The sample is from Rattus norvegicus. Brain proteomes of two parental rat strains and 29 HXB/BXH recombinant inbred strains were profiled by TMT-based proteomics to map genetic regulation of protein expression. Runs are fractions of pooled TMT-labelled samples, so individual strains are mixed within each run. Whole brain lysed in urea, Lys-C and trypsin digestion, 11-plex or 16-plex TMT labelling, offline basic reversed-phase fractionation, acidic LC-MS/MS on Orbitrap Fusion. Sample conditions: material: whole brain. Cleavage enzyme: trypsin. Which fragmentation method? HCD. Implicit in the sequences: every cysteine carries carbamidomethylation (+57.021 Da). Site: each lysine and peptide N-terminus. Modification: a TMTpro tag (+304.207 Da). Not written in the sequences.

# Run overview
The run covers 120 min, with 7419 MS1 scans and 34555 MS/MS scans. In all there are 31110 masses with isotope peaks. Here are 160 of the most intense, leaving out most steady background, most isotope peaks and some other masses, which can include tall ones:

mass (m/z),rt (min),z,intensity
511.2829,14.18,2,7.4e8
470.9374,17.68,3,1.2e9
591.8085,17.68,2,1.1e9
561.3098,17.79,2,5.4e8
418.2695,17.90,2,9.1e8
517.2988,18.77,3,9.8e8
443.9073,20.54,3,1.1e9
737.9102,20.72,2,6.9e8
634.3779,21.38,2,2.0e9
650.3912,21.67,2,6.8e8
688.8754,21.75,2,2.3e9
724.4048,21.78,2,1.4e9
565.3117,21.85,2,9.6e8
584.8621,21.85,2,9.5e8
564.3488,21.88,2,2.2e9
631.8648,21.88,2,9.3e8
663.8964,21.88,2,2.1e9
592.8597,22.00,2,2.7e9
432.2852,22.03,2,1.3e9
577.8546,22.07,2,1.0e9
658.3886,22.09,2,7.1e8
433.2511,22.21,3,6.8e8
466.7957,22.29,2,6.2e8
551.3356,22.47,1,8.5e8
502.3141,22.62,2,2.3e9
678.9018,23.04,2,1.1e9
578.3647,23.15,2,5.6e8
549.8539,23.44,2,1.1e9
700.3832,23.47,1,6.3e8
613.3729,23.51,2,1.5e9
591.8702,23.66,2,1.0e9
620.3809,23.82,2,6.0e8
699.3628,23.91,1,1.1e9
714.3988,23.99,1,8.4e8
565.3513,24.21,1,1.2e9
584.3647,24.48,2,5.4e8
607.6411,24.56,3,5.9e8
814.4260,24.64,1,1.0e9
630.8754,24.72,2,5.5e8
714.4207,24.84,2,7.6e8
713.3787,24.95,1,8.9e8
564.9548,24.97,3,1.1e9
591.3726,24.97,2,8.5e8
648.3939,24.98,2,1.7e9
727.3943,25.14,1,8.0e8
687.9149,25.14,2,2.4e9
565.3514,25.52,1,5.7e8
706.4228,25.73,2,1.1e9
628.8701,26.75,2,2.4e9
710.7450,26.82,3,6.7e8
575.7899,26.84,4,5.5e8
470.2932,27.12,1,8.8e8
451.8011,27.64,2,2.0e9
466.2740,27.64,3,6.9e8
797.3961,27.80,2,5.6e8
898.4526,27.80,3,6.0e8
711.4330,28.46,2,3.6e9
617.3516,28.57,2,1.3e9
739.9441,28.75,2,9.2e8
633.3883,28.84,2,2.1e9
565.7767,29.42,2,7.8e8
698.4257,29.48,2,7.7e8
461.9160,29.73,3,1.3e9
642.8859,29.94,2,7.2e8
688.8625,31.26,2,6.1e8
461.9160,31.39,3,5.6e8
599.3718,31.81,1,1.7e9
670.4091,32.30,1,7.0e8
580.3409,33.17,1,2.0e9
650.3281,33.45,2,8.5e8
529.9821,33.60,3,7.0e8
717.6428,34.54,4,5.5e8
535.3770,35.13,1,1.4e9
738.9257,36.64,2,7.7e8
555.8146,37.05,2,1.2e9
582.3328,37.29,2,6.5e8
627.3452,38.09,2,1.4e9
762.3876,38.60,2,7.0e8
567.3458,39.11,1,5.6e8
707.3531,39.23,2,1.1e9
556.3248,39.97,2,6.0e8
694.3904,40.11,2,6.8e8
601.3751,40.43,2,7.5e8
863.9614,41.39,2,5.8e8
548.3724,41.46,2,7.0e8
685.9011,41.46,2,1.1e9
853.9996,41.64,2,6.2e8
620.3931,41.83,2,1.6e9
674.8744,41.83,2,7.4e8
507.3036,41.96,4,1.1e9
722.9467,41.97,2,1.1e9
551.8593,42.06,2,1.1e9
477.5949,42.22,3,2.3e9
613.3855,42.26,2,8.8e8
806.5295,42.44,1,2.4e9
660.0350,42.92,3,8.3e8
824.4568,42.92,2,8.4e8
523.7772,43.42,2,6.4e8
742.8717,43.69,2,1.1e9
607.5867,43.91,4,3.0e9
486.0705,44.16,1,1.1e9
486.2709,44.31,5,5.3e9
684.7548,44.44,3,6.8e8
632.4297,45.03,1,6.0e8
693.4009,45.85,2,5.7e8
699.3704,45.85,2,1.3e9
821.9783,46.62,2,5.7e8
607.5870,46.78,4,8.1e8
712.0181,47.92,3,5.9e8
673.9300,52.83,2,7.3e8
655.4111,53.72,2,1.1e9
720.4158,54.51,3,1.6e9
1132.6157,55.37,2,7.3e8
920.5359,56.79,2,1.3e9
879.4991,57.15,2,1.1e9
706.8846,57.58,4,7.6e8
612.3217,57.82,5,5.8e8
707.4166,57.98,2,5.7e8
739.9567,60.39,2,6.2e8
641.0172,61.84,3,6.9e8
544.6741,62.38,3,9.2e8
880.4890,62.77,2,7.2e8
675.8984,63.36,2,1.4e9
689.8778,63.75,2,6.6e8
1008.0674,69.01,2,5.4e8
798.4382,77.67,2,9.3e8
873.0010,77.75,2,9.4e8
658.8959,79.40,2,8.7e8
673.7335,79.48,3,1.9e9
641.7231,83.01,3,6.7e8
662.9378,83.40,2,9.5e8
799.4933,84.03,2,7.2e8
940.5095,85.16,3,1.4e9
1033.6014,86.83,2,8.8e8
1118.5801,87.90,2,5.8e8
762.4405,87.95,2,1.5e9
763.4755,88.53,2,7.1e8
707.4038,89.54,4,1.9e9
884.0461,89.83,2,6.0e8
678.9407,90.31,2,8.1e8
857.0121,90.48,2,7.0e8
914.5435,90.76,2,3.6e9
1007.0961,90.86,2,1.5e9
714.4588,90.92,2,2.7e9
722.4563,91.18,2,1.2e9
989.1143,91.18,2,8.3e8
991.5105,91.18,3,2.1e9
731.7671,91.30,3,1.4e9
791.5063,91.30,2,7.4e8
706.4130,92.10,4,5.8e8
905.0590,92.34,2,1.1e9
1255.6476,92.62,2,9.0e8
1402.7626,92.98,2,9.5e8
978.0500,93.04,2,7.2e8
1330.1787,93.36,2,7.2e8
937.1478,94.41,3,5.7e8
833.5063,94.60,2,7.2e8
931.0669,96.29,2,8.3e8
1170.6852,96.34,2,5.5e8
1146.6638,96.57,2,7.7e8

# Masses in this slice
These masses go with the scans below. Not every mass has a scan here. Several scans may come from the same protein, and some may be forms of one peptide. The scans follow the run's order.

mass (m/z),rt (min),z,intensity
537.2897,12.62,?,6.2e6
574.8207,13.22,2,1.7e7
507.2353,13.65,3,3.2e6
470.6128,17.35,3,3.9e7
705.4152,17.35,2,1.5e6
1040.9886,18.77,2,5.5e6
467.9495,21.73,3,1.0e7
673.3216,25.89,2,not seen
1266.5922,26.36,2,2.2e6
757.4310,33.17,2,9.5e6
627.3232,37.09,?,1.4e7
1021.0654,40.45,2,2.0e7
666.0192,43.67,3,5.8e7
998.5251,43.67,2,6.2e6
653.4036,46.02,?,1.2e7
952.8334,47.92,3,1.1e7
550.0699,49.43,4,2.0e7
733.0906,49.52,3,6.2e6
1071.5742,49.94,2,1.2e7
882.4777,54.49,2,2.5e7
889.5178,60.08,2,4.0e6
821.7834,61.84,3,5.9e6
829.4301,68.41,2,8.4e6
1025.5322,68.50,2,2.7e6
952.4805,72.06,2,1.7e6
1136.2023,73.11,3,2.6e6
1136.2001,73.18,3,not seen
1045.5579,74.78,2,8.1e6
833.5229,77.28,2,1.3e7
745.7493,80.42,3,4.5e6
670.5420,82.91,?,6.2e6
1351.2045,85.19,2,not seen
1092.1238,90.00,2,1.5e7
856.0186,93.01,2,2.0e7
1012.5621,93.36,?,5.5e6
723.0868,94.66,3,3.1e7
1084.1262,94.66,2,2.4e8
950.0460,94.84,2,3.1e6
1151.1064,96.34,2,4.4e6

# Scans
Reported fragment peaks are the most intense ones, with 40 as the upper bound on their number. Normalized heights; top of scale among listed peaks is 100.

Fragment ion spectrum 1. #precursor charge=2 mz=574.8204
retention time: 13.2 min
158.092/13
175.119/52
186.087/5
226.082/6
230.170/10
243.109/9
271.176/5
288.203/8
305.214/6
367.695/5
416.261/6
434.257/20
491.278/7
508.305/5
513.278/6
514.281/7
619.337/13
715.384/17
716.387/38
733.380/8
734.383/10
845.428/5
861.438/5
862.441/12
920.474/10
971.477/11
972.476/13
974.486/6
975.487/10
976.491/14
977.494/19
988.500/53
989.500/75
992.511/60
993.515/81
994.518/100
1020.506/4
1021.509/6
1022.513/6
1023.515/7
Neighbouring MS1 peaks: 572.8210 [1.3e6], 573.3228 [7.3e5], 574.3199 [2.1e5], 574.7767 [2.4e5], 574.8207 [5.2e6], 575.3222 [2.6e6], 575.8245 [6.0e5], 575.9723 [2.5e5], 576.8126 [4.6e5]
Assigned peaks: [(158.092, "y1-NH3+"), (175.119, "y1+"), (271.176, "y2-NH3+"), (288.203, "y2+"), (305.214, "cleaved tag"), (416.261, "y3+"), (434.257, "b1+"), (491.278, "b2+"), (513.278, "y4-NH3+"), (619.337, "b3+"), (715.384, "y6+"), (733.380, "b4+"), (861.438, "b5+")]
Best candidate: EGQNQLR
Confidence: almost certain
Source protein: Amyloid beta precursor protein binding family B member 1 (Apbb1, P46933)

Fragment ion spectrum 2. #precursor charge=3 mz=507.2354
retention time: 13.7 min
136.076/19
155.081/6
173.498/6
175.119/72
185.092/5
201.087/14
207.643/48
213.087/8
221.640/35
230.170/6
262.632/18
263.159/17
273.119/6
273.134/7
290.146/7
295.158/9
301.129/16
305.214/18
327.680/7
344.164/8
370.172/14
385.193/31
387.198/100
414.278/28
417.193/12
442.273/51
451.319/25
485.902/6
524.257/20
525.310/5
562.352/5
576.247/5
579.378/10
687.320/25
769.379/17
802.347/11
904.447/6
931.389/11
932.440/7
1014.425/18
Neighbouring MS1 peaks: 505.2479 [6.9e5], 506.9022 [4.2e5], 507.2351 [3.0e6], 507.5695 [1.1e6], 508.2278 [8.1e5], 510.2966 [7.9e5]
Assigned peaks: [(136.076, "immonium Y"), (175.119, "y1+"), (185.092, "int PD-CO"), (213.087, "int PD"), (221.640, "b1++"), (262.632, "y4++"), (273.119, "y2-NH3+"), (273.134, "int YH-CO"), (290.146, "y2+"), (295.158, "b2++"), (301.129, "int YH"), (305.214, "cleaved tag"), (344.164, "y5++"), (370.172, "y3-NH3+"), (387.198, "y3+"), (414.278, "a1+"), (417.193, "b4++"), (442.273, "b1+"), (485.902, "precursor-CH4SO+++"), (524.257, "y4+"), (525.310, "b2-CH4SO+"), (687.320, "y5+"), (769.379, "b4-CH4SO+"), (802.347, "y6+"), (931.389, "y7+"), (932.440, "b5-CH4SO+"), (1014.425, "y8-CH4SO+")]
Best candidate: HM(ox)EDYHPDR
Confidence: almost certain
Source protein: Rho guanine nucleotide exchange factor 7 (Arhgef7, O55043)

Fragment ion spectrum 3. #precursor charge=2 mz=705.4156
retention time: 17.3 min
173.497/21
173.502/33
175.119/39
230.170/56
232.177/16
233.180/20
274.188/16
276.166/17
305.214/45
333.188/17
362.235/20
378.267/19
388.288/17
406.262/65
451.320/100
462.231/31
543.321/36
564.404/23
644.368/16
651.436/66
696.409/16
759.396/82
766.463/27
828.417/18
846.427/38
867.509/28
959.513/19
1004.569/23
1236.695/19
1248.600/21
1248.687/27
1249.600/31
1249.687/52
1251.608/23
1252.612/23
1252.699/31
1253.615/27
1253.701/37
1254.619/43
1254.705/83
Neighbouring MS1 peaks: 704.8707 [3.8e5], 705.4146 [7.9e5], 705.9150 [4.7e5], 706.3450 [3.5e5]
Assigned peaks: [(305.214, "cleaved tag"), (378.267, "a1+"), (406.262, "b1+"), (451.320, "y1+"), (543.321, "b2+"), (564.404, "y2+"), (644.368, "b3+"), (651.436, "y3+"), (696.409, "precursor-H2O++"), (759.396, "b4+"), (766.463, "y4+"), (828.417, "b5-H2O+"), (846.427, "b5+"), (867.509, "y5+"), (959.513, "b6+"), (1004.569, "y6+")]
Best candidate: THTDSIK
Confidence: almost certain
Source protein: Eukaryotic translation initiation factor 4E member 2 (Predicted), isoform CRA_c (Eif4e2_predicted, A6JWL9)

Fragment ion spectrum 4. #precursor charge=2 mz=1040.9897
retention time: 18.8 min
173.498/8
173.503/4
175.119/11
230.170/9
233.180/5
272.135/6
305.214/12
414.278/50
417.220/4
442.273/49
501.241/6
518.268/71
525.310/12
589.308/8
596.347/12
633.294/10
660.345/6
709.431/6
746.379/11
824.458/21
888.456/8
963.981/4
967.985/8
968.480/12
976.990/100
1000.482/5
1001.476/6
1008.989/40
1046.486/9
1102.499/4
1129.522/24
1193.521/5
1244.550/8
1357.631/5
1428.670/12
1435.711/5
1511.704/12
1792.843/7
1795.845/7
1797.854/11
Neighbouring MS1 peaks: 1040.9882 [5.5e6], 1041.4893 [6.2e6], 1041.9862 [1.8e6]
Assigned peaks: [(175.119, "y1+"), (272.135, "y2-NH3+"), (305.214, "cleaved tag"), (414.278, "a1+"), (417.220, "y3+"), (442.273, "b1+"), (501.241, "y4-NH3+"), (518.268, "y4+"), (525.310, "b2-CH4SO+"), (589.308, "b2+"), (596.347, "b3-CH4SO+"), (633.294, "y5+"), (660.345, "b3+"), (709.431, "b4-CH4SO+"), (746.379, "y6+"), (824.458, "b5-CH4SO+"), (888.456, "b5+"), (1008.989, "precursor-CH4SO++"), (1046.486, "y9+"), (1129.522, "y10-CH4SO+"), (1193.521, "y10+"), (1244.550, "y11-CH4SO+"), (1357.631, "y12-CH4SO+"), (1428.670, "y13-CH4SO+")]
Best candidate: HM(ox)ALDM(ox)GNEIDTQNR
Confidence: almost certain
Source protein: Synaptosomal-associated protein 25 (Snap25, P60881)

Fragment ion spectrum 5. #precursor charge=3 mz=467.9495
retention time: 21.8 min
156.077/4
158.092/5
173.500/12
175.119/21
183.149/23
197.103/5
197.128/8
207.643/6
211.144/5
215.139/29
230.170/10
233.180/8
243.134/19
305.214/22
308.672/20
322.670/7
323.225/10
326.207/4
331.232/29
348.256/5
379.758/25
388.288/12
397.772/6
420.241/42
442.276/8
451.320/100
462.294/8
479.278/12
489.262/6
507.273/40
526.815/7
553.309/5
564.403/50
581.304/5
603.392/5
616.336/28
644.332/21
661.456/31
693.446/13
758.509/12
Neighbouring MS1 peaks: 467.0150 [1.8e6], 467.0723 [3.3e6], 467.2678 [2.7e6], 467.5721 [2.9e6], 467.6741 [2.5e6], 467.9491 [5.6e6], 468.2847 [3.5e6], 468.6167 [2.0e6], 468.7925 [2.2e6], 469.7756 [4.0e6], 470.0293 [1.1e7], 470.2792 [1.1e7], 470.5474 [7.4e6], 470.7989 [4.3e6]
Assigned peaks: [(183.149, "int PL-CO"), (211.144, "int PL"), (305.214, "cleaved tag"), (322.670, "b3++"), (331.232, "y3++"), (379.758, "y4++"), (420.241, "b1+"), (451.320, "y1+"), (479.278, "a2+"), (489.262, "b2-H2O+"), (507.273, "b2+"), (564.403, "y2+"), (616.336, "a3+"), (644.332, "b3+"), (661.456, "y3+"), (758.509, "y4+")]
Best candidate: DSHPPLK
Confidence: almost certain
Source protein: Pro-interleukin-16 (Il16, A0A8I6AF93)

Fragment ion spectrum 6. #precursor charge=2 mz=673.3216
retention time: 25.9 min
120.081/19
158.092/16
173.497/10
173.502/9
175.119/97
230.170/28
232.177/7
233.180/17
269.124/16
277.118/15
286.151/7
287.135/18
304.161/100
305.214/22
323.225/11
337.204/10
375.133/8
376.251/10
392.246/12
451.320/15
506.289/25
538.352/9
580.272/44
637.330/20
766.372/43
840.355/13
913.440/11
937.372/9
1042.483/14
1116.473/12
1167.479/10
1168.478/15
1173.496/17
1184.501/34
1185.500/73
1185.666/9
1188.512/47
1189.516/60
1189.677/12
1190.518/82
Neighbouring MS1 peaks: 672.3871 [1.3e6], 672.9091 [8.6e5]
Assigned peaks: [(120.081, "immonium F"), (158.092, "y1-NH3+"), (175.119, "y1+"), (277.118, "int EF"), (286.151, "y2-H2O+"), (287.135, "y2-NH3+"), (304.161, "y2+"), (305.214, "cleaved tag"), (375.133, "int NME"), (392.246, "b1+"), (506.289, "b2+"), (580.272, "y4+"), (637.330, "b3+"), (766.372, "b4+"), (840.355, "y6+"), (913.440, "b5+"), (937.372, "y7-NH3+"), (1042.483, "b6+")]
Best candidate: SNMEFEER
Confidence: almost certain
Source protein: High mobility group protein 20A (Hmg20a, A0A8I6ATE6)

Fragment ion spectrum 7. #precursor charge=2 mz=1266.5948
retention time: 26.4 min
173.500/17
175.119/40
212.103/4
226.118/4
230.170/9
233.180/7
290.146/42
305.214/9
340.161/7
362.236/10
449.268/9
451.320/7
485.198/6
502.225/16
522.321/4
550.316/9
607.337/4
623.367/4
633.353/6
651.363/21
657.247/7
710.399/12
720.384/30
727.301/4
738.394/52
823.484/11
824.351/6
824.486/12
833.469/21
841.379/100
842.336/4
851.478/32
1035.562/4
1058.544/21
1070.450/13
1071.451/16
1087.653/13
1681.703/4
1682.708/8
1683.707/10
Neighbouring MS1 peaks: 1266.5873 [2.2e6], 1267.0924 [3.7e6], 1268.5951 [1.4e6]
Assigned peaks: [(175.119, "y1+"), (212.103, "int PN"), (226.118, "int PQ"), (290.146, "y2+"), (305.214, "cleaved tag"), (340.161, "int PNQ"), (362.236, "b1+"), (449.268, "b2+"), (485.198, "y4-NH3+"), (502.225, "y4+"), (522.321, "a3+"), (550.316, "b3+"), (623.367, "a4+"), (633.353, "b4-H2O+"), (651.363, "b4+"), (710.399, "a5+"), (720.384, "b5-H2O+"), (727.301, "y6-NH3+"), (738.394, "b5+"), (823.484, "a6+"), (824.351, "y7-NH3+"), (833.469, "b6-H2O+"), (841.379, "y7+"), (851.478, "b6+"), (1035.562, "b8+"), (1070.450, "y10+"), (1071.451, "y10+ iso1"), (1681.703, "y16+"), (1682.708, "y16+ iso1"), (1683.707, "y16+ iso2")]
Best candidate: GSTTSIPSPQSDGGDPNQPDDR
Confidence: almost certain
Source protein: Nucleotidyltransferase MB21D2 (Mb21d2, D4ACS3)

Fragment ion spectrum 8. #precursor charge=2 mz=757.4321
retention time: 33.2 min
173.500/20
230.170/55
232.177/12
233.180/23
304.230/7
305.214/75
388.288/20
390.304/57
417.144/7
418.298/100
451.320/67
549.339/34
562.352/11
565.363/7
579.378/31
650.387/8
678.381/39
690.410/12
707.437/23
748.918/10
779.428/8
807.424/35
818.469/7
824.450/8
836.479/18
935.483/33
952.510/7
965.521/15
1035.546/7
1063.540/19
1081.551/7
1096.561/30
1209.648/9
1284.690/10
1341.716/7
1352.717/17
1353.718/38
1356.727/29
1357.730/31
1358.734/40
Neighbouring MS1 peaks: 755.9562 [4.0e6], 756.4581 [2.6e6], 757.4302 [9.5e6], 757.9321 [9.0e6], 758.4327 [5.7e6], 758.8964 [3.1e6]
Assigned peaks: [(305.214, "cleaved tag"), (390.304, "a1+"), (418.298, "b1+"), (451.320, "y1+"), (549.339, "b2+"), (562.352, "y2-NH3+"), (579.378, "y2+"), (650.387, "a3+"), (678.381, "b3+"), (690.410, "y3-NH3+"), (707.437, "y3+"), (748.918, "precursor-NH3++"), (779.428, "a4+"), (807.424, "b4+"), (818.469, "y4-H2O+"), (836.479, "y4+"), (935.483, "b5+"), (965.521, "y5+"), (1035.546, "a6+"), (1063.540, "b6+"), (1096.561, "y6+")]
Best candidate: IMEEQQK
Confidence: almost certain
Source protein: N-alpha-acetyltransferase 35, NatC auxiliary subunit (Naa35, Q6DKG0)

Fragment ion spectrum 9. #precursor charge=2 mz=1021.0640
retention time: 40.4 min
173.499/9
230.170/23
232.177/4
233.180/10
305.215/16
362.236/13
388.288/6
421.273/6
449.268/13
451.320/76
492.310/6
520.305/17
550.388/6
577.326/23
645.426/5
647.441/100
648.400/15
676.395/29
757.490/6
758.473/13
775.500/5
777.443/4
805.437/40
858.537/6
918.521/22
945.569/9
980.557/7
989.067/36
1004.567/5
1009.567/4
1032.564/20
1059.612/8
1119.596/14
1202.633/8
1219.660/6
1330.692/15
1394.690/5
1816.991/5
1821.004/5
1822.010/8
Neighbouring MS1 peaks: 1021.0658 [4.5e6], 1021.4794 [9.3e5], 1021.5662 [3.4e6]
Assigned peaks: [(305.215, "cleaved tag"), (362.236, "b1+"), (421.273, "a2+"), (449.268, "b2+"), (451.320, "y1+"), (492.310, "a3+"), (520.305, "b3+"), (550.388, "y2+"), (577.326, "b4+"), (647.441, "y3+"), (648.400, "a5+"), (676.395, "b5+"), (757.490, "y4-H2O+"), (758.473, "y4-NH3+"), (775.500, "y4+"), (777.443, "a6+"), (805.437, "b6+"), (858.537, "y5-CH4SO+"), (918.521, "b7+"), (945.569, "y6-CH4SO+"), (989.067, "precursor-CH4SO++"), (1004.567, "a8+"), (1009.567, "y6+"), (1032.564, "b8+"), (1059.612, "y7-CH4SO+"), (1119.596, "b9+"), (1202.633, "b10-CH4SO+"), (1219.660, "y8-NH3+"), (1330.692, "b11-CH4SO+"), (1394.690, "b11+")]
Best candidate: GSAGVELNSM(ox)QPVK
Confidence: almost certain
Source protein: Solute carrier family 2, facilitated glucose transporter member 3 (Slc2a3, Q07647)

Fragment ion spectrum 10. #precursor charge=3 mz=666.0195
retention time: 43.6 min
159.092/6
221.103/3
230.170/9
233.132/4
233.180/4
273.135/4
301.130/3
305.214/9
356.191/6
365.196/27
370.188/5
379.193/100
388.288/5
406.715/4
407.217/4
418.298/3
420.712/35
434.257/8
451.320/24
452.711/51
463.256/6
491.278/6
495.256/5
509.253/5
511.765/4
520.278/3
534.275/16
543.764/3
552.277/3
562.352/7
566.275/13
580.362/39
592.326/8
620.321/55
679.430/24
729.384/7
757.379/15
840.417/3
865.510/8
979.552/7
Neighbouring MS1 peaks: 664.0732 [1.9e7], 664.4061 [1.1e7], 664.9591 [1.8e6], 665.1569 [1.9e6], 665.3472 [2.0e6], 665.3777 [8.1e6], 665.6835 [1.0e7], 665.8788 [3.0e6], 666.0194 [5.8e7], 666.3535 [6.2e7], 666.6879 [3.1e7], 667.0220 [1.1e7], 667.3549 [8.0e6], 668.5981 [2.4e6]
Assigned peaks: [(159.092, "immonium W"), (273.135, "int NW-CO"), (301.130, "int NW"), (305.214, "cleaved tag"), (370.188, "b4-H2O++"), (379.193, "b4++"), (434.257, "b1+"), (451.320, "y1+"), (452.711, "b5++"), (491.278, "b2+"), (509.253, "b6++"), (562.352, "y2-H2O+"), (566.275, "b7++"), (580.362, "y2+"), (592.326, "a3+"), (620.321, "b3+"), (679.430, "y3+"), (729.384, "a4+"), (757.379, "b4+"), (840.417, "b5-CH4SO+"), (865.510, "y4+"), (979.552, "y5+")]
Best candidate: EGEHM(ox)INWVEK
Confidence: almost certain
Source protein: ATP synthase peripheral stalk subunit b, mitochondrial (Atp5pb, P19511)

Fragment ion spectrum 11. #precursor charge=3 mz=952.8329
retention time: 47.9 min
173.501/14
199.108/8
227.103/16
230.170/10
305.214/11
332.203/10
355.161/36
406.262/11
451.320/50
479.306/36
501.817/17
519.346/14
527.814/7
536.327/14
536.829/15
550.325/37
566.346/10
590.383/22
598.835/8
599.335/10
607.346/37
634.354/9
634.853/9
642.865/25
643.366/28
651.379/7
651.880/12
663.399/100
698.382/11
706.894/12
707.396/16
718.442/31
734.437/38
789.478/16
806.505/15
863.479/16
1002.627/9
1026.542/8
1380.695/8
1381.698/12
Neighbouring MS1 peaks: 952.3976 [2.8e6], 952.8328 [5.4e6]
Assigned peaks: [(199.108, "int PE-CO"), (227.103, "int PE"), (305.214, "cleaved tag"), (332.203, "y3++"), (355.161, "int QPE"), (406.262, "b1+"), (451.320, "y1+"), (519.346, "b2+"), (566.346, "y2+"), (590.383, "b3+"), (663.399, "y3+"), (718.442, "b4+"), (734.437, "y4+"), (789.478, "b5+"), (863.479, "y5+"), (1026.542, "y6+"), (1380.695, "y9+"), (1381.698, "y9+ iso1")]
Best candidate: TLAQAM(ox)LNNAQPEQYEAPDK
Confidence: highly likely
Source protein: Transportin-1 (Tnpo1, F1LQP9)

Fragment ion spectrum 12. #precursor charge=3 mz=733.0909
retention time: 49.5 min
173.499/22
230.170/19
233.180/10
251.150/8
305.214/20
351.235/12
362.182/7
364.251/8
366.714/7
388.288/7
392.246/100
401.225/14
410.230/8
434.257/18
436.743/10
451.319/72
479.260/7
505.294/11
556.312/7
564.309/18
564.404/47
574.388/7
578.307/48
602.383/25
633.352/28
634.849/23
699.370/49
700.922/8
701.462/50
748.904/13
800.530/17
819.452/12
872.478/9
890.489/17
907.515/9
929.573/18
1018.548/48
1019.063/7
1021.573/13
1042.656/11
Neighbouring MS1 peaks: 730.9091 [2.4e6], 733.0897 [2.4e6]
Assigned peaks: [(251.150, "int HL"), (305.214, "cleaved tag"), (351.235, "y3++"), (434.257, "b1+"), (451.319, "y1+"), (479.260, "int HLEV"), (505.294, "b2+"), (564.404, "y2+"), (578.307, "b8++"), (633.352, "b3+"), (634.849, "b9++"), (699.370, "b10++"), (701.462, "y3+"), (748.904, "b11++"), (800.530, "y4+"), (819.452, "b5+"), (872.478, "b6-H2O+"), (890.489, "b6+"), (929.573, "y5+"), (1018.548, "b7+"), (1042.656, "y6+")]
Best candidate: EAQVSAQHLEVHLK
Confidence: almost certain
Source protein: Citron rho-interacting kinase (Cit, E9PSL7)

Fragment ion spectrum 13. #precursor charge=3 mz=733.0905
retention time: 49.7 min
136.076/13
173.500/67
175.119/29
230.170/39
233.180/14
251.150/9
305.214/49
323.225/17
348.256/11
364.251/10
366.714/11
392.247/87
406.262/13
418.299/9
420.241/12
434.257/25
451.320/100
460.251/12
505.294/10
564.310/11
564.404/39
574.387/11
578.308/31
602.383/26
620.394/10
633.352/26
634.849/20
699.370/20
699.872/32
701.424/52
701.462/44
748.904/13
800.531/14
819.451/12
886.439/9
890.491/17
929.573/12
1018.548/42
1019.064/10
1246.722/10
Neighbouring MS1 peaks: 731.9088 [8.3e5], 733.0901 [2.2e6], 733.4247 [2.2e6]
The same precursor as scan 12 and at about the same time. The peaks in common include that scan's b9++, b10++, b11++, y1+, y2+, y3+, y4+ and y5+.
Assigned peaks: [(251.150, "int HL"), (305.214, "cleaved tag"), (406.262, "a1+"), (434.257, "b1+"), (451.320, "y1+"), (505.294, "b2+"), (564.404, "y2+"), (578.308, "b8++"), (633.352, "b3+"), (634.849, "b9++"), (699.370, "b10++"), (699.872, "b10++ iso1"), (701.462, "y3+"), (748.904, "b11++"), (800.531, "y4+"), (819.451, "b5+"), (890.491, "b6+"), (929.573, "y5+"), (1018.548, "b7+")]
Best candidate: EAQVSAQHLEVHLK
Confidence: almost certain
Source protein: Citron rho-interacting kinase (Cit, E9PSL7)

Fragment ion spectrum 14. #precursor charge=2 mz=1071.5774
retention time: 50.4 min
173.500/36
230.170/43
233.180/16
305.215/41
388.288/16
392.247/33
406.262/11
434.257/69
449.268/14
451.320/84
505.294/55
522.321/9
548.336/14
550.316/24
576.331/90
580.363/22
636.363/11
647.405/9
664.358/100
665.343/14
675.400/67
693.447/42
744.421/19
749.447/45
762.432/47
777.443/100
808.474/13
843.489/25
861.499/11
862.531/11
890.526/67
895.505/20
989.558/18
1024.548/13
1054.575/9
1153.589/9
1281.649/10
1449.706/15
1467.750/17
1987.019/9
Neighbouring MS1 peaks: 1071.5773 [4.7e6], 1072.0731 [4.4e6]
Assigned peaks: [(305.215, "cleaved tag"), (406.262, "a1+"), (434.257, "b1+"), (451.320, "y1+"), (505.294, "b2+"), (548.336, "a3+"), (576.331, "b3+"), (580.363, "y2+"), (647.405, "a4+"), (675.400, "b4+"), (693.447, "y3+"), (744.421, "b5-H2O+"), (762.432, "b5+"), (808.474, "y4+"), (843.489, "b6-H2O+"), (861.499, "b6+"), (895.505, "y5+"), (989.558, "b7+"), (1024.548, "y6+"), (1153.589, "y7+"), (1281.649, "y8+"), (1449.706, "b11+"), (1467.750, "y10+")]
Best candidate: EAAVSVQEESDLEK
Confidence: almost certain
Source protein: Cytoplasmic dynein 1 intermediate chain 2 (Dync1i2, Q62871)

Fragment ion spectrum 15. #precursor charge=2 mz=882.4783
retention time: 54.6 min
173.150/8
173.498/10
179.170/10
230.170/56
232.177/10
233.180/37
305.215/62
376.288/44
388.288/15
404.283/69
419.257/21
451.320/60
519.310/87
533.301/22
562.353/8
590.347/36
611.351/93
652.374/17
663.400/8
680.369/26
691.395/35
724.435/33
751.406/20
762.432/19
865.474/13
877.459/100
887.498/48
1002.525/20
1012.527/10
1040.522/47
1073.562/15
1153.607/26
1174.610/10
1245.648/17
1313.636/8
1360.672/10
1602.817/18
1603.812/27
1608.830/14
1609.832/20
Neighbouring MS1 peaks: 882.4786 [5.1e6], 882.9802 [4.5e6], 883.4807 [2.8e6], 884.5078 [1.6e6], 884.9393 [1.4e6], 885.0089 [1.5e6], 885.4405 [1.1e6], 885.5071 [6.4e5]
Assigned peaks: [(305.215, "cleaved tag"), (376.288, "a1+"), (404.283, "b1+"), (451.320, "y1+"), (519.310, "b2+"), (562.353, "a3+"), (590.347, "b3+"), (611.351, "y2+"), (663.400, "a4+"), (691.395, "b4+"), (724.435, "y3+"), (762.432, "b5+"), (877.459, "b6+"), (887.498, "y4+"), (1002.525, "y5+"), (1012.527, "a7+"), (1040.522, "b7+"), (1073.562, "y6+"), (1153.607, "b8+"), (1174.610, "y7+"), (1245.648, "y8+"), (1313.636, "b9+"), (1360.672, "y9+")]
Best candidate: VDATADYICK
Confidence: almost certain
Source protein: ATP-citrate synthase (Acly, P16638)

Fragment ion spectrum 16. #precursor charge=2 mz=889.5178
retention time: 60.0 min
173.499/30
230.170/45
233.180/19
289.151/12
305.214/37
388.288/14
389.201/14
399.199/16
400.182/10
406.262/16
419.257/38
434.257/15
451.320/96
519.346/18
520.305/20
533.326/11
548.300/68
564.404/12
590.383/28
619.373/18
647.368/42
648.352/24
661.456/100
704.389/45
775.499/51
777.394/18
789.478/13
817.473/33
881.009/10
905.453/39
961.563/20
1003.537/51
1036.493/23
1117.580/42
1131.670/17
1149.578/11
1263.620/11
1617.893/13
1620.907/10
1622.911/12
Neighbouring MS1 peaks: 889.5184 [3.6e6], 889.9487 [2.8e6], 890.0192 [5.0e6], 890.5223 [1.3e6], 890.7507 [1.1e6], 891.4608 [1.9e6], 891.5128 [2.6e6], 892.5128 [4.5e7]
Assigned peaks: [(305.214, "cleaved tag"), (419.257, "b1+"), (451.320, "y1+"), (520.305, "a2+"), (548.300, "b2+"), (564.404, "y2+"), (619.373, "a3+"), (647.368, "b3+"), (661.456, "y3+"), (704.389, "b4+"), (775.499, "y4+"), (789.478, "a5+"), (817.473, "b5+"), (881.009, "precursor-NH3++"), (961.563, "y6+"), (1003.537, "b7+"), (1117.580, "b8+"), (1131.670, "y8+")]
Best candidate: NEVGLADNPLK
Confidence: almost certain
Source protein: DnaJ homolog subfamily C member 17 (Dnajc17, D3ZSC8)

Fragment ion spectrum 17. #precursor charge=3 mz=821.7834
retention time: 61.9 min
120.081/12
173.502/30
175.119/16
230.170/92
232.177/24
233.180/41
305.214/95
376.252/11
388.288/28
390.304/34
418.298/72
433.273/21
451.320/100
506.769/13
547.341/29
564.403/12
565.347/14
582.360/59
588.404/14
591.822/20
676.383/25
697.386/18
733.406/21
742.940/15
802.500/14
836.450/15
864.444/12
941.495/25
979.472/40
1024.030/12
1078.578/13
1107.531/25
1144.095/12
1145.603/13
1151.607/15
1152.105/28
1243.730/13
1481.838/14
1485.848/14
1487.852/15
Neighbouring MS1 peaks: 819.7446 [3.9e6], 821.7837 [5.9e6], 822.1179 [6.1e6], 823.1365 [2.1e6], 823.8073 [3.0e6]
Assigned peaks: [(305.214, "cleaved tag"), (390.304, "a1+"), (418.298, "b1+"), (451.320, "y1+"), (547.341, "b2+"), (565.347, "y4++"), (582.360, "y2+"), (676.383, "b3+"), (697.386, "y3+"), (733.406, "b4+"), (742.940, "y7++"), (836.450, "a5+"), (864.444, "b5+"), (941.495, "b11++"), (979.472, "b6+"), (1107.531, "b7+"), (1243.730, "y5+")]
Best candidate: IEEGMDQINKDMK
Confidence: almost certain
Source protein: Synaptosomal-associated protein 25 (Snap25, P60881)

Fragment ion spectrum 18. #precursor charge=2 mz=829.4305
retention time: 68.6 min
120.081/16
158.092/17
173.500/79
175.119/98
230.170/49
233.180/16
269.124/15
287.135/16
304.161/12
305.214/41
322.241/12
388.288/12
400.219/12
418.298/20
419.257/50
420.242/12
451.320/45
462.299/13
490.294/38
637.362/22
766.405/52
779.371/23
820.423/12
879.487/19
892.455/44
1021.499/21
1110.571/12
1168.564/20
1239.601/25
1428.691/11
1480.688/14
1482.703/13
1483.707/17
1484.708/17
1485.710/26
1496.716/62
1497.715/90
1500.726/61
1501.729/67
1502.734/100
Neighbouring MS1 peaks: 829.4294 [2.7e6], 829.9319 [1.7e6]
Assigned peaks: [(120.081, "immonium F"), (158.092, "y1-NH3+"), (175.119, "y1+"), (287.135, "y2-NH3+"), (304.161, "y2+"), (305.214, "cleaved tag"), (400.219, "y3-NH3+"), (419.257, "b1+"), (462.299, "a2+"), (490.294, "b2+"), (637.362, "b3+"), (766.405, "b4+"), (779.371, "y7+"), (820.423, "precursor-H2O++"), (879.487, "b5+"), (892.455, "y8+"), (1021.499, "y9+"), (1110.571, "b8+"), (1168.564, "y10+"), (1239.601, "y11+")]
Best candidate: NAFEISGSMIER
Confidence: almost certain
Source protein: Rho guanine nucleotide exchange factor 7 (Arhgef7, O55043)

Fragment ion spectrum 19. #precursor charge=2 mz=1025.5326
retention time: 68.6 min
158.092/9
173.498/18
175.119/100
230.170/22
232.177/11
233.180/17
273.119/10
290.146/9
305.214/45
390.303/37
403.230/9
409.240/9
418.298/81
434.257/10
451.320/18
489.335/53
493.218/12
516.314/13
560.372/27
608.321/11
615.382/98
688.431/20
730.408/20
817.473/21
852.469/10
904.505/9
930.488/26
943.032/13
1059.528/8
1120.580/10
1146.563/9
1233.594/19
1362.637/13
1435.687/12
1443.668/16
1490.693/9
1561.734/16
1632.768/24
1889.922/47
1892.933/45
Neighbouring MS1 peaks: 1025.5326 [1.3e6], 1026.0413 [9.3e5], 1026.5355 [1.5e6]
Assigned peaks: [(158.092, "y1-NH3+"), (175.119, "y1+"), (273.119, "y2-NH3+"), (290.146, "y2+"), (305.214, "cleaved tag"), (390.303, "a1+"), (403.230, "y3+"), (418.298, "b1+"), (489.335, "b2+"), (516.314, "y4+"), (560.372, "b3+"), (615.382, "y5+"), (688.431, "b4+"), (730.408, "y6+"), (817.473, "b5+"), (904.505, "b6+"), (930.488, "y8+"), (1059.528, "y9+"), (1120.580, "b8+"), (1146.563, "y10+"), (1233.594, "y11+"), (1362.637, "y12+"), (1435.687, "b11+"), (1490.693, "y13+"), (1561.734, "y14+"), (1632.768, "y15+")]
Best candidate: LAAQESSEAEDVIIDR
Confidence: almost certain
Source protein: a variant or close relative of WASH complex subunit 2 (Washc2, Q80X08)

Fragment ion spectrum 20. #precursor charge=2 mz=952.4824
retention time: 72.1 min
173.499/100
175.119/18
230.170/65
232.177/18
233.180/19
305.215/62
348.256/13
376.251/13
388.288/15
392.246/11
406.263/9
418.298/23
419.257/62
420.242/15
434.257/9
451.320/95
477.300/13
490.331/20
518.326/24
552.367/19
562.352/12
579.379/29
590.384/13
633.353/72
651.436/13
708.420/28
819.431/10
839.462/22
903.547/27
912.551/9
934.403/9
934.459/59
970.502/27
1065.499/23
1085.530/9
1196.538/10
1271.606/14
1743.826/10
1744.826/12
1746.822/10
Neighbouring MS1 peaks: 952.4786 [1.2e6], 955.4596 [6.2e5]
Assigned peaks: [(305.215, "cleaved tag"), (419.257, "b1+"), (451.320, "y1+"), (490.331, "a2+"), (518.326, "b2+"), (562.352, "y2-NH3+"), (579.379, "y2+"), (633.353, "b3+"), (708.420, "y3+"), (819.431, "b4+"), (839.462, "y4+"), (934.459, "b5+"), (970.502, "y5+"), (1065.499, "b6+"), (1085.530, "y6+"), (1196.538, "b7+"), (1271.606, "y7+")]
Best candidate: NVDWDMMEQK
Confidence: almost certain
Source protein: Protein kinase C iota type (Prkci, F1M7Y5)

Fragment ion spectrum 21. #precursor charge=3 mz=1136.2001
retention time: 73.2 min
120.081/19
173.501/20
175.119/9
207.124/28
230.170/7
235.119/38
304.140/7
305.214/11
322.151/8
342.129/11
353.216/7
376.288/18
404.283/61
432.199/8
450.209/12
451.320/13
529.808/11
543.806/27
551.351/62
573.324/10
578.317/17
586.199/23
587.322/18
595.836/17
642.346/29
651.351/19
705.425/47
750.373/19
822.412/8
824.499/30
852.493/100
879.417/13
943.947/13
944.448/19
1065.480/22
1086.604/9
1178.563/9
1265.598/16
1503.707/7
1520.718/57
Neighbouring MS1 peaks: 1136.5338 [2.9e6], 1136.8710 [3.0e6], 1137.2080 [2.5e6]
Assigned peaks: [(120.081, "immonium F"), (175.119, "y1+"), (207.124, "int PH-CO"), (235.119, "int PH"), (304.140, "int PHS-H2O"), (305.214, "cleaved tag"), (322.151, "int PHS"), (342.129, "int PED"), (376.288, "a1+"), (404.283, "b1+"), (450.209, "int PHSQ"), (543.806, "b7++"), (551.351, "b2+"), (578.317, "b8-H2O++"), (586.199, "int PEDED"), (587.322, "b8++"), (642.346, "b9-H2O++"), (651.351, "b9++"), (705.425, "b4+"), (750.373, "y8+"), (824.499, "a5+"), (852.493, "b5+"), (879.417, "y9+"), (943.947, "b14++"), (944.448, "b14++ iso1"), (1065.480, "y11+"), (1086.604, "b7+"), (1178.563, "y12+"), (1265.598, "y13+"), (1520.718, "y16+")]
Best candidate: VFPGFPHSQPEDEDPSASLGEEGSSGSLSR
Confidence: highly likely
Source protein: Myosin phosphatase Rho interacting protein (Mprip, A0A0G2JUR5)

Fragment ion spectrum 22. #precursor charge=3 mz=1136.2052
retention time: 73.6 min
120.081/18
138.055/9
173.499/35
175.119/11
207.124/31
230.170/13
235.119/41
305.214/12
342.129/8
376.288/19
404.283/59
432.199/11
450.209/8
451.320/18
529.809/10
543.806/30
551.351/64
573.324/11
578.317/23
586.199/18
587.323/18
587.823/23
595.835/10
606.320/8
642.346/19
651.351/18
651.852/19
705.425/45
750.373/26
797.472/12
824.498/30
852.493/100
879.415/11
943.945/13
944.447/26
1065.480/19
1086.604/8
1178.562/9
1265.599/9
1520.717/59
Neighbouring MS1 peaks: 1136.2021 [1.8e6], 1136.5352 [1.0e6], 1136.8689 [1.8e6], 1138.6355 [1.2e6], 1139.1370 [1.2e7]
Same precursor as scan 21 and at about the same time. The peaks in common include scan 21's b14++, y1+, y8+, y9+, y11+, y12+, y13+ and y16+.
Assigned peaks: [(120.081, "immonium F"), (175.119, "y1+"), (207.124, "int PH-CO"), (235.119, "int PH"), (305.214, "cleaved tag"), (342.129, "int PED"), (376.288, "a1+"), (404.283, "b1+"), (450.209, "int PHSQ"), (543.806, "b7++"), (551.351, "b2+"), (578.317, "b8-H2O++"), (586.199, "int PEDED"), (587.323, "b8++"), (587.823, "b8++ iso1"), (606.320, "y6+"), (642.346, "b9-H2O++"), (651.351, "b9++"), (651.852, "b9++ iso1"), (705.425, "b4+"), (750.373, "y8+"), (824.498, "a5+"), (852.493, "b5+"), (879.415, "y9+"), (943.945, "b14++"), (944.447, "b14++ iso1"), (1065.480, "y11+"), (1086.604, "b7+"), (1178.562, "y12+"), (1265.599, "y13+"), (1520.717, "y16+")]
Best candidate: VFPGFPHSQPEDEDPSASLGEEGSSGSLSR
Confidence: almost certain
Source protein: Myosin phosphatase Rho interacting protein (Mprip, A0A0G2JUR5)

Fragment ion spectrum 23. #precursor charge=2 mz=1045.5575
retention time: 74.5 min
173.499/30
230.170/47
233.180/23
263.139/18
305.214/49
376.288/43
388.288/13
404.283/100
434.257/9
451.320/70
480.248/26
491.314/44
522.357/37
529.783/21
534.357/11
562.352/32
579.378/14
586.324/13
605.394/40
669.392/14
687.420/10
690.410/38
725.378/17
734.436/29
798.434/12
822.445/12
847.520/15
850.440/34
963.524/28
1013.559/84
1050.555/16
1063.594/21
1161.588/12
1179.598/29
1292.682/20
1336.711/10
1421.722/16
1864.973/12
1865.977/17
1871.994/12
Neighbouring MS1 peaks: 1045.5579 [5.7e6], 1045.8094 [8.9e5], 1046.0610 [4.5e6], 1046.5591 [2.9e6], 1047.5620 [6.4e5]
Assigned peaks: [(305.214, "cleaved tag"), (376.288, "a1+"), (404.283, "b1+"), (451.320, "y1+"), (491.314, "b2+"), (522.357, "y2+"), (534.357, "a3+"), (562.352, "b3+"), (605.394, "y3-CH4SO+"), (669.392, "y3+"), (690.410, "b4+"), (734.436, "y4-CH4SO+"), (798.434, "y4+"), (822.445, "a5+"), (847.520, "y5-CH4SO+"), (850.440, "b5+"), (963.524, "b6+"), (1013.559, "precursor-CH4SO++"), (1050.555, "b7+"), (1063.594, "y7-CH4SO+"), (1161.588, "b8-H2O+"), (1179.598, "b8+"), (1292.682, "b9+"), (1336.711, "y9-CH4SO+"), (1421.722, "b10+")]
Best candidate: VSAQCLSEIEM(ox)AK
Confidence: almost certain
Source protein: Flotillin-1 (Flot1, Q9Z1E1)

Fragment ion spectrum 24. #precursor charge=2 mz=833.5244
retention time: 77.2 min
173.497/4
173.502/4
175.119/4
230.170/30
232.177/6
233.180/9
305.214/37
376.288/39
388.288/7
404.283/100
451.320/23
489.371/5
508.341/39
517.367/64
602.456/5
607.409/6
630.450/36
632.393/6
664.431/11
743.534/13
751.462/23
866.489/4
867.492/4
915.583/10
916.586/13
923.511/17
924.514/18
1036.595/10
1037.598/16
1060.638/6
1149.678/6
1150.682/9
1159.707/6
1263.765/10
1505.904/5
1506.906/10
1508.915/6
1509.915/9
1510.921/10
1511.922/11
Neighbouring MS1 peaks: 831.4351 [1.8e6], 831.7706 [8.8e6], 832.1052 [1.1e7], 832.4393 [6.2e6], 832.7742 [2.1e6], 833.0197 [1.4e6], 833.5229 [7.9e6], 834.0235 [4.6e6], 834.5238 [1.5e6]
Assigned peaks: [(305.214, "cleaved tag"), (376.288, "a1+"), (404.283, "b1+"), (451.320, "y1+"), (489.371, "a2+"), (508.341, "y2+"), (517.367, "b2+"), (602.456, "a3+"), (607.409, "y3+"), (630.450, "b3+"), (664.431, "y4+"), (743.534, "b4+"), (751.462, "y5+"), (866.489, "y6+"), (867.492, "y6+ iso1"), (915.583, "b6+"), (923.511, "y7+"), (924.514, "y7+ iso1"), (1036.595, "y8+"), (1149.678, "y9+")]
Best candidate: VIILGDSGVGK
Confidence: almost certain
Source protein: Ras-related protein Rab-7a (Rab7a, P09527)

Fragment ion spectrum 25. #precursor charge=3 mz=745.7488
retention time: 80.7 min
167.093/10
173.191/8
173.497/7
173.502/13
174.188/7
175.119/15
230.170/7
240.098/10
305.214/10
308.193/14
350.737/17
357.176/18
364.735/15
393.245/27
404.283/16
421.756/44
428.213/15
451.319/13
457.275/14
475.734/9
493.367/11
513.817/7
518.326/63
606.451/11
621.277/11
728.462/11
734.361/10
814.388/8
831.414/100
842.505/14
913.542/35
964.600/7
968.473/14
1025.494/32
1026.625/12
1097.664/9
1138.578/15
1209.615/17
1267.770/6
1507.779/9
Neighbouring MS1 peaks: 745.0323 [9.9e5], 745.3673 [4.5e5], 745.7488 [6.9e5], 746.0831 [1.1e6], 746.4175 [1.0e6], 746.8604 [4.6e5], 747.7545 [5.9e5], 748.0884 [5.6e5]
Assigned peaks: [(175.119, "y1+"), (305.214, "cleaved tag"), (404.283, "b1+"), (475.734, "y9-H2O++"), (518.326, "b2+"), (621.277, "y6+"), (728.462, "b4+"), (734.361, "y7+"), (814.388, "y8-NH3+"), (831.414, "y8+"), (842.505, "b6+"), (913.542, "b7+"), (968.473, "y9+"), (1025.494, "y10+"), (1026.625, "b8+"), (1097.664, "b9+"), (1138.578, "y11+"), (1209.615, "y12+"), (1267.770, "b11+"), (1507.779, "y16+")]
Best candidate: VNPLGGAIALGHPLGCTGAR
Confidence: almost certain
Source protein: 3-ketoacyl-CoA thiolase A, peroxisomal (Acaa1a, P21775) (or a close relative)

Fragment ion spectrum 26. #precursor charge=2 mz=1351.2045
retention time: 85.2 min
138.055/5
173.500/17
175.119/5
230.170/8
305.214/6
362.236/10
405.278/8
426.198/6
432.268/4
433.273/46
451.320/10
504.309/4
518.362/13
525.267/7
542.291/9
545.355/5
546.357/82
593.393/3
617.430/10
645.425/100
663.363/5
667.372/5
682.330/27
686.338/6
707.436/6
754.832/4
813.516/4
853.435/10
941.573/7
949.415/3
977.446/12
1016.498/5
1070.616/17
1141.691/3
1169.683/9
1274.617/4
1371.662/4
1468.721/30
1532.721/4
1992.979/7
Assigned peaks: [(175.119, "y1+"), (305.214, "cleaved tag"), (362.236, "b1+"), (405.278, "a2+"), (426.198, "int PAQE"), (433.273, "b2+"), (518.362, "a3+"), (525.267, "int PAQEV"), (546.357, "b3+"), (617.430, "a4+"), (645.425, "b4+"), (682.330, "y5+"), (813.516, "b6+"), (941.573, "b7+"), (977.446, "y8-CH4SO+"), (1070.616, "b8+"), (1141.691, "a9+"), (1169.683, "b9+"), (1274.617, "y11-CH4SO+"), (1371.662, "y12-CH4SO+"), (1468.721, "y13-CH4SO+"), (1532.721, "y13+"), (1992.979, "y18-CH4SO+")]
Best candidate: GAIVPAQEVPPPTVPM(ox)DYSWAR
Confidence: highly likely
Source protein: ATP-citrate synthase (Acly, P16638)

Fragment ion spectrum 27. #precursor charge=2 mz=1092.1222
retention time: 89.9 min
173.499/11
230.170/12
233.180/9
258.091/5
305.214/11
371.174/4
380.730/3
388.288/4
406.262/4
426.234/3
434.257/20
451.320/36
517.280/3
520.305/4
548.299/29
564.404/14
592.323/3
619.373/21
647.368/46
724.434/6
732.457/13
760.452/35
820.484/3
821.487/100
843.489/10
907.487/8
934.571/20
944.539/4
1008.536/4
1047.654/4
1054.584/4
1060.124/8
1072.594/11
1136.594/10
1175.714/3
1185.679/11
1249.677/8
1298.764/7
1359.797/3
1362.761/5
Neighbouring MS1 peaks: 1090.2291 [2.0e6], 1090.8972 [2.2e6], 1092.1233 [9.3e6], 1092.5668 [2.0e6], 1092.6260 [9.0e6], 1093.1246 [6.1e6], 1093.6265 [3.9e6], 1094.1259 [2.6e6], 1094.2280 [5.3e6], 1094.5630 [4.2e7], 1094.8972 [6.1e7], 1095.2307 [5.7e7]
Assigned peaks: [(258.091, "int PC"), (305.214, "cleaved tag"), (371.174, "int LPC"), (406.262, "a1+"), (434.257, "b1+"), (451.320, "y1+"), (520.305, "a2+"), (548.299, "b2+"), (564.404, "y2+"), (619.373, "a3+"), (647.368, "b3+"), (724.434, "y3+"), (732.457, "a4+"), (760.452, "b4+"), (821.487, "y4+"), (843.489, "b5-CH4SO+"), (907.487, "b5+"), (934.571, "y5+"), (944.539, "b6-CH4SO+"), (1008.536, "b6+"), (1047.654, "y6+"), (1060.124, "precursor-CH4SO++"), (1072.594, "b7-CH4SO+"), (1136.594, "b7+"), (1175.714, "y7+"), (1185.679, "b8-CH4SO+"), (1249.677, "b8+"), (1298.764, "b9-CH4SO+"), (1359.797, "y9-CH4SO+"), (1362.761, "b9+")]
Best candidate: ENVIM(ox)TQILPCIK
Confidence: almost certain
Source protein: Protein phosphatase 2 scaffold subunit A alpha (Ppp2r1a, A0ABK0M661)

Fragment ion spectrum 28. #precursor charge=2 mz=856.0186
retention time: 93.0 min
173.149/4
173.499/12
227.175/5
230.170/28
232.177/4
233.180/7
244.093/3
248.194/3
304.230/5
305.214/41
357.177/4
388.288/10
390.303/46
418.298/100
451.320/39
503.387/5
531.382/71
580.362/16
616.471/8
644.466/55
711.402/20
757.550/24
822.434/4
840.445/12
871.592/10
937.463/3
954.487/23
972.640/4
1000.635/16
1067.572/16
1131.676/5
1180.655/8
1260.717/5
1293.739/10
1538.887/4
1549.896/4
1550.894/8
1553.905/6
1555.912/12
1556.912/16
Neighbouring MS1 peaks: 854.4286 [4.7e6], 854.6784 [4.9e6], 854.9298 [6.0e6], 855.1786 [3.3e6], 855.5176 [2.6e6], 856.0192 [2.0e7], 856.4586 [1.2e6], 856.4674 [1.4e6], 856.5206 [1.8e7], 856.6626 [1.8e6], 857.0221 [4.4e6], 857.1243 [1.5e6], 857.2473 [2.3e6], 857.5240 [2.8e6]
Assigned peaks: [(227.175, "int LL"), (244.093, "int NE"), (305.214, "cleaved tag"), (357.177, "int LNE"), (390.303, "a1+"), (418.298, "b1+"), (451.320, "y1+"), (503.387, "a2+"), (531.382, "b2+"), (580.362, "y2+"), (616.471, "a3+"), (644.466, "b3+"), (711.402, "y3+"), (757.550, "b4+"), (822.434, "y4-H2O+"), (840.445, "y4+"), (871.592, "b5+"), (937.463, "y5-NH3+"), (954.487, "y5+"), (972.640, "a6+"), (1000.635, "b6+"), (1067.572, "y6+"), (1131.676, "b7+"), (1180.655, "y7+"), (1260.717, "b8+"), (1293.739, "y8+")]
Best candidate: ILLLNEMEK
Confidence: almost certain
Source protein: Glycogen debranching enzyme (Agl, A6HVA9)

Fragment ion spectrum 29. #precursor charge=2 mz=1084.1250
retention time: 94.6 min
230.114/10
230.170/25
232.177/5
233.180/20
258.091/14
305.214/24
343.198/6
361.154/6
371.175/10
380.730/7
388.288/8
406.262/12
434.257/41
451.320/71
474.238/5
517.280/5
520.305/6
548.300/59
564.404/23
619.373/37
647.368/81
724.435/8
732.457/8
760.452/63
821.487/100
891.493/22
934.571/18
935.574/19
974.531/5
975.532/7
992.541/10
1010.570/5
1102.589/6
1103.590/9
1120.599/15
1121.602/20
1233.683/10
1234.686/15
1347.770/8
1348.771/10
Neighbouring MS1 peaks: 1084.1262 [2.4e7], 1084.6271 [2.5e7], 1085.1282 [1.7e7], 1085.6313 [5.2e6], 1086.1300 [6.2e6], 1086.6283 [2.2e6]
Relative to scan 27, the neutral mass is about 15.99 Da lighter. Recurring here: scan 27's b2+, b3+, b4+, y1+, y2+, y3+, y4+ and y5+. Shifted by that mass: scan 27's b5+ to 891.493, b6+ to 992.541, b7+ to 1120.599, b8+ to 1233.683.
Assigned peaks: [(230.114, "int TQ"), (258.091, "int PC"), (305.214, "cleaved tag"), (343.198, "int TQI"), (361.154, "int MTQ"), (371.175, "int LPC"), (406.262, "a1+"), (434.257, "b1+"), (451.320, "y1+"), (474.238, "int IMTQ"), (520.305, "a2+"), (548.300, "b2+"), (564.404, "y2+"), (619.373, "a3+"), (647.368, "b3+"), (724.435, "y3+"), (732.457, "a4+"), (760.452, "b4+"), (821.487, "y4+"), (891.493, "b5+"), (934.571, "y5+"), (935.574, "y5+ iso1"), (974.531, "b6-H2O+"), (992.541, "b6+"), (1102.589, "b7-H2O+"), (1103.590, "b7-H2O+ iso1"), (1120.599, "b7+"), (1121.602, "b7+ iso1"), (1233.683, "b8+")]
Best candidate: ENVIMTQILPCIK
Confidence: almost certain
Source protein: Protein phosphatase 2 scaffold subunit A alpha (Ppp2r1a, A0ABK0M661)

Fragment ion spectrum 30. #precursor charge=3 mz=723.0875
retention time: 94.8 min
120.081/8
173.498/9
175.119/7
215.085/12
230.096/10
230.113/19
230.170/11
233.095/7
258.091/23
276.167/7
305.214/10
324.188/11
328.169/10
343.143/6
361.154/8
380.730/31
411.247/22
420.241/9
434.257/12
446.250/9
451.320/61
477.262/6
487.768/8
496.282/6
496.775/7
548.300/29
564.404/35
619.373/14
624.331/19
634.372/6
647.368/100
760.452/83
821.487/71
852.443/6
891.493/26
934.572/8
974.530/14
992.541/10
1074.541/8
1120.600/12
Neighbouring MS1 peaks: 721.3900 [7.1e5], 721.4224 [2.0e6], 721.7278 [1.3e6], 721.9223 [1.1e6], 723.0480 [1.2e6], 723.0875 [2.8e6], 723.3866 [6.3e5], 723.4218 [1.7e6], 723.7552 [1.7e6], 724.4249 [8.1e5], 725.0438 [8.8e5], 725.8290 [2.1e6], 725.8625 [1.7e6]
The same neutral mass as scan 29, in a different charge state and at about the same time. Shared peaks include scan 29's b4+, b5+, b6+, b7+, y1+, y2+, y4+ and y5+.
Assigned peaks: [(215.085, "int MT-H2O"), (230.096, "int PC-CO"), (230.113, "int TQ"), (233.095, "int MT"), (258.091, "int PC"), (305.214, "cleaved tag"), (343.143, "int MTQ-H2O"), (361.154, "int MTQ"), (411.247, "y4++"), (434.257, "b1+"), (451.320, "y1+"), (548.300, "b2+"), (564.404, "y2+"), (619.373, "a3+"), (647.368, "b3+"), (760.452, "b4+"), (821.487, "y4+"), (891.493, "b5+"), (934.572, "y5+"), (974.530, "b6-H2O+"), (992.541, "b6+"), (1120.600, "b7+")]
Best candidate: ENVIMTQILPCIK
Confidence: almost certain
Source protein: Protein phosphatase 2 scaffold subunit A alpha (Ppp2r1a, A0ABK0M661)

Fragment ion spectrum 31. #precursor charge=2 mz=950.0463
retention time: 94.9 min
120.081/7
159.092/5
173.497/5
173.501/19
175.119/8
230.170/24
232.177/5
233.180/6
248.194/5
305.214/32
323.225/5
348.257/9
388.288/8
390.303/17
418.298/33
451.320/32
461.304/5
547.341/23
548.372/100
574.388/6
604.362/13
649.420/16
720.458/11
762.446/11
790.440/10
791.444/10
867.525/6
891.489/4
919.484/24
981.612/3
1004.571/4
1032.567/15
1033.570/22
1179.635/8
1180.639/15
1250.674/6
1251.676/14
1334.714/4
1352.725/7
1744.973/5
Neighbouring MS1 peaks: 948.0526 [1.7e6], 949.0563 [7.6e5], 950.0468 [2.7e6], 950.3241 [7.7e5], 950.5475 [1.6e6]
Assigned peaks: [(120.081, "immonium F"), (159.092, "immonium W"), (305.214, "cleaved tag"), (390.303, "a1+"), (418.298, "b1+"), (451.320, "y1+"), (547.341, "b2+"), (548.372, "y2+"), (604.362, "b3+"), (649.420, "y3+"), (720.458, "y4+"), (762.446, "a4+"), (790.440, "b4+"), (867.525, "y5+"), (891.489, "a5+"), (919.484, "b5+"), (1004.571, "a6+"), (1032.567, "b6+"), (1179.635, "b7+"), (1250.674, "b8+")]
Best candidate: LEGWELFATPK
Confidence: almost certain
Source protein: NADH dehydrogenase [ubiquinone] 1 alpha subcomplex subunit 11 (Ndufa11, Q80W89)

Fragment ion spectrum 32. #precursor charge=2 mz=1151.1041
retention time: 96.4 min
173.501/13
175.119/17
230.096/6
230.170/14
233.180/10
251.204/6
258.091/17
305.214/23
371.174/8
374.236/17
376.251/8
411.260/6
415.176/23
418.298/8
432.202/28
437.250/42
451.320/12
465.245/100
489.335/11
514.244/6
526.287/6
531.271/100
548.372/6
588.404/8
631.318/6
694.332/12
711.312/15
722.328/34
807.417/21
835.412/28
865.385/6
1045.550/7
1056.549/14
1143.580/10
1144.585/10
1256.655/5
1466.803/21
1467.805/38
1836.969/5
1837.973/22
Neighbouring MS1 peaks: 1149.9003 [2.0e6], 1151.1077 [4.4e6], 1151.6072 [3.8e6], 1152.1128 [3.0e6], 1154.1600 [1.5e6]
Assigned peaks: [(175.119, "y1+"), (230.096, "int PC-CO"), (258.091, "int PC"), (305.214, "cleaved tag"), (371.174, "int PCL"), (411.260, "int PLLS"), (415.176, "y3-NH3+"), (432.202, "y3+"), (437.250, "a1+"), (465.245, "b1+"), (514.244, "y4-NH3+"), (526.287, "int PSLLD"), (531.271, "y4+"), (694.332, "a3+"), (722.328, "b3+"), (807.417, "a4+"), (835.412, "b4+"), (1045.550, "b6+"), (1056.549, "y9+"), (1143.580, "y10+"), (1144.585, "y10+ iso1"), (1256.655, "y11+"), (1466.803, "y13+"), (1836.969, "y16+")]
Best candidate: CPCLPLLSPSLLDVPCR
Confidence: almost certain
Source protein: Glycogen debranching enzyme (Agl, A6HVA9)

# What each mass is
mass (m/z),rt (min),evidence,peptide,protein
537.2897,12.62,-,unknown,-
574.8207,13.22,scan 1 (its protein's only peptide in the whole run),EGQNQLR,Apbb1 (rests on one peptide)
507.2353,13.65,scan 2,HM(ox)EDYHPDR,Arhgef7
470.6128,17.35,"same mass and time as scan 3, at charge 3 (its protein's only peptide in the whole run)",THTDSIK,"Eukaryotic translation initiation factor 4E member 2 (Predicted), isoform CRA_c (A6JWL9) (rests on one peptide)"
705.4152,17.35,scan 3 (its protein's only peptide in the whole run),THTDSIK,"Eukaryotic translation initiation factor 4E member 2 (Predicted), isoform CRA_c (A6JWL9) (rests on one peptide)"
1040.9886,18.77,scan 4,HM(ox)ALDM(ox)GNEIDTQNR,Snap25
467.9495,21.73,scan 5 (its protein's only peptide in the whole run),DSHPPLK,Il16 (rests on one peptide)
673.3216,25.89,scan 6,SNMEFEER,Hmg20a
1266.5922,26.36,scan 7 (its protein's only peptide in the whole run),GSTTSIPSPQSDGGDPNQPDDR,Mb21d2 (rests on one peptide)
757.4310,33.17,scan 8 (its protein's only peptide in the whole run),IMEEQQK,Naa35 (rests on one peptide)
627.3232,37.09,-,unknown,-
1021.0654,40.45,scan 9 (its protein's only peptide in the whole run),GSAGVELNSM(ox)QPVK,Slc2a3 (rests on one peptide)
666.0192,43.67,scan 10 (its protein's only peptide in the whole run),EGEHM(ox)INWVEK,Atp5pb (rests on one peptide)
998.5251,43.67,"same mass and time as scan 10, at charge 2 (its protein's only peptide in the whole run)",EGEHM(ox)INWVEK,Atp5pb (rests on one peptide)
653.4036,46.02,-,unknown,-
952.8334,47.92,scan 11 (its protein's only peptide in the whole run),TLAQAM(ox)LNNAQPEQYEAPDK,Tnpo1 (rests on one peptide)
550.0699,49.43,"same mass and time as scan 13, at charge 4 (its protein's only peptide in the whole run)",EAQVSAQHLEVHLK,Cit (rests on one peptide)
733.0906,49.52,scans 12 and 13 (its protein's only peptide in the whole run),EAQVSAQHLEVHLK,Cit (rests on one peptide)
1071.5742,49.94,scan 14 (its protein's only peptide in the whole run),EAAVSVQEESDLEK,Dync1i2 (rests on one peptide)
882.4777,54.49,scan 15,VDATADYICK,Acly
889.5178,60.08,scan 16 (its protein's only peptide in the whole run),NEVGLADNPLK,Dnajc17 (rests on one peptide)
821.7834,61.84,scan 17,IEEGMDQINKDMK,Snap25
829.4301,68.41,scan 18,NAFEISGSMIER,Arhgef7
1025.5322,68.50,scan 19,LAAQESSEAEDVIIDR,a variant or close relative of Washc2
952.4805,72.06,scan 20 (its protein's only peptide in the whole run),NVDWDMMEQK,Prkci (rests on one peptide)
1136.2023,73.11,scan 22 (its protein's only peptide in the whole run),VFPGFPHSQPEDEDPSASLGEEGSSGSLSR,Mprip (rests on one peptide)
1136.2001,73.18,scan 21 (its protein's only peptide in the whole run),VFPGFPHSQPEDEDPSASLGEEGSSGSLSR,Mprip (rests on one peptide)
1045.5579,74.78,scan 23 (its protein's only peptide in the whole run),VSAQCLSEIEM(ox)AK,Flot1 (rests on one peptide)
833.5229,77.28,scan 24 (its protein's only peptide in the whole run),VIILGDSGVGK,Rab7a (rests on one peptide)
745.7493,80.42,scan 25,VNPLGGAIALGHPLGCTGAR,Acaa1a (or a close relative)
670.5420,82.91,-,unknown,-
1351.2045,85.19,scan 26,GAIVPAQEVPPPTVPM(ox)DYSWAR,Acly
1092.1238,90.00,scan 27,ENVIM(ox)TQILPCIK,Ppp2r1a
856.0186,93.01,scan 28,ILLLNEMEK,Agl
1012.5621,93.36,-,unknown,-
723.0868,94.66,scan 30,ENVIMTQILPCIK,Ppp2r1a
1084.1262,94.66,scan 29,ENVIMTQILPCIK,Ppp2r1a
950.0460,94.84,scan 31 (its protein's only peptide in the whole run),LEGWELFATPK,Ndufa11 (rests on one peptide)
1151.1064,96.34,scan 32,CPCLPLLSPSLLDVPCR,Agl

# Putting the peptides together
- Scans 2 and 18: 2 peptides of Rho guanine nucleotide exchange factor 7 (Arhgef7, O55043). These scans cover residues 245-253 and 366-377 of its 646 residues.
- Scans 4 and 17: 2 peptides of Synaptosomal-associated protein 25 (Snap25, P60881). These scans cover residues 60-72 and 162-176 of its 206 residues.
- Scans 15 and 26: 2 peptides of ATP-citrate synthase (Acly, P16638). These scans cover residues 221-230 and 807-828 of its 1100 residues.
- Scans 28 and 32: 2 peptides of Glycogen debranching enzyme (Agl, A6HVA9). These scans cover residues 9-17 and 1053-1069 of its 1532 residues.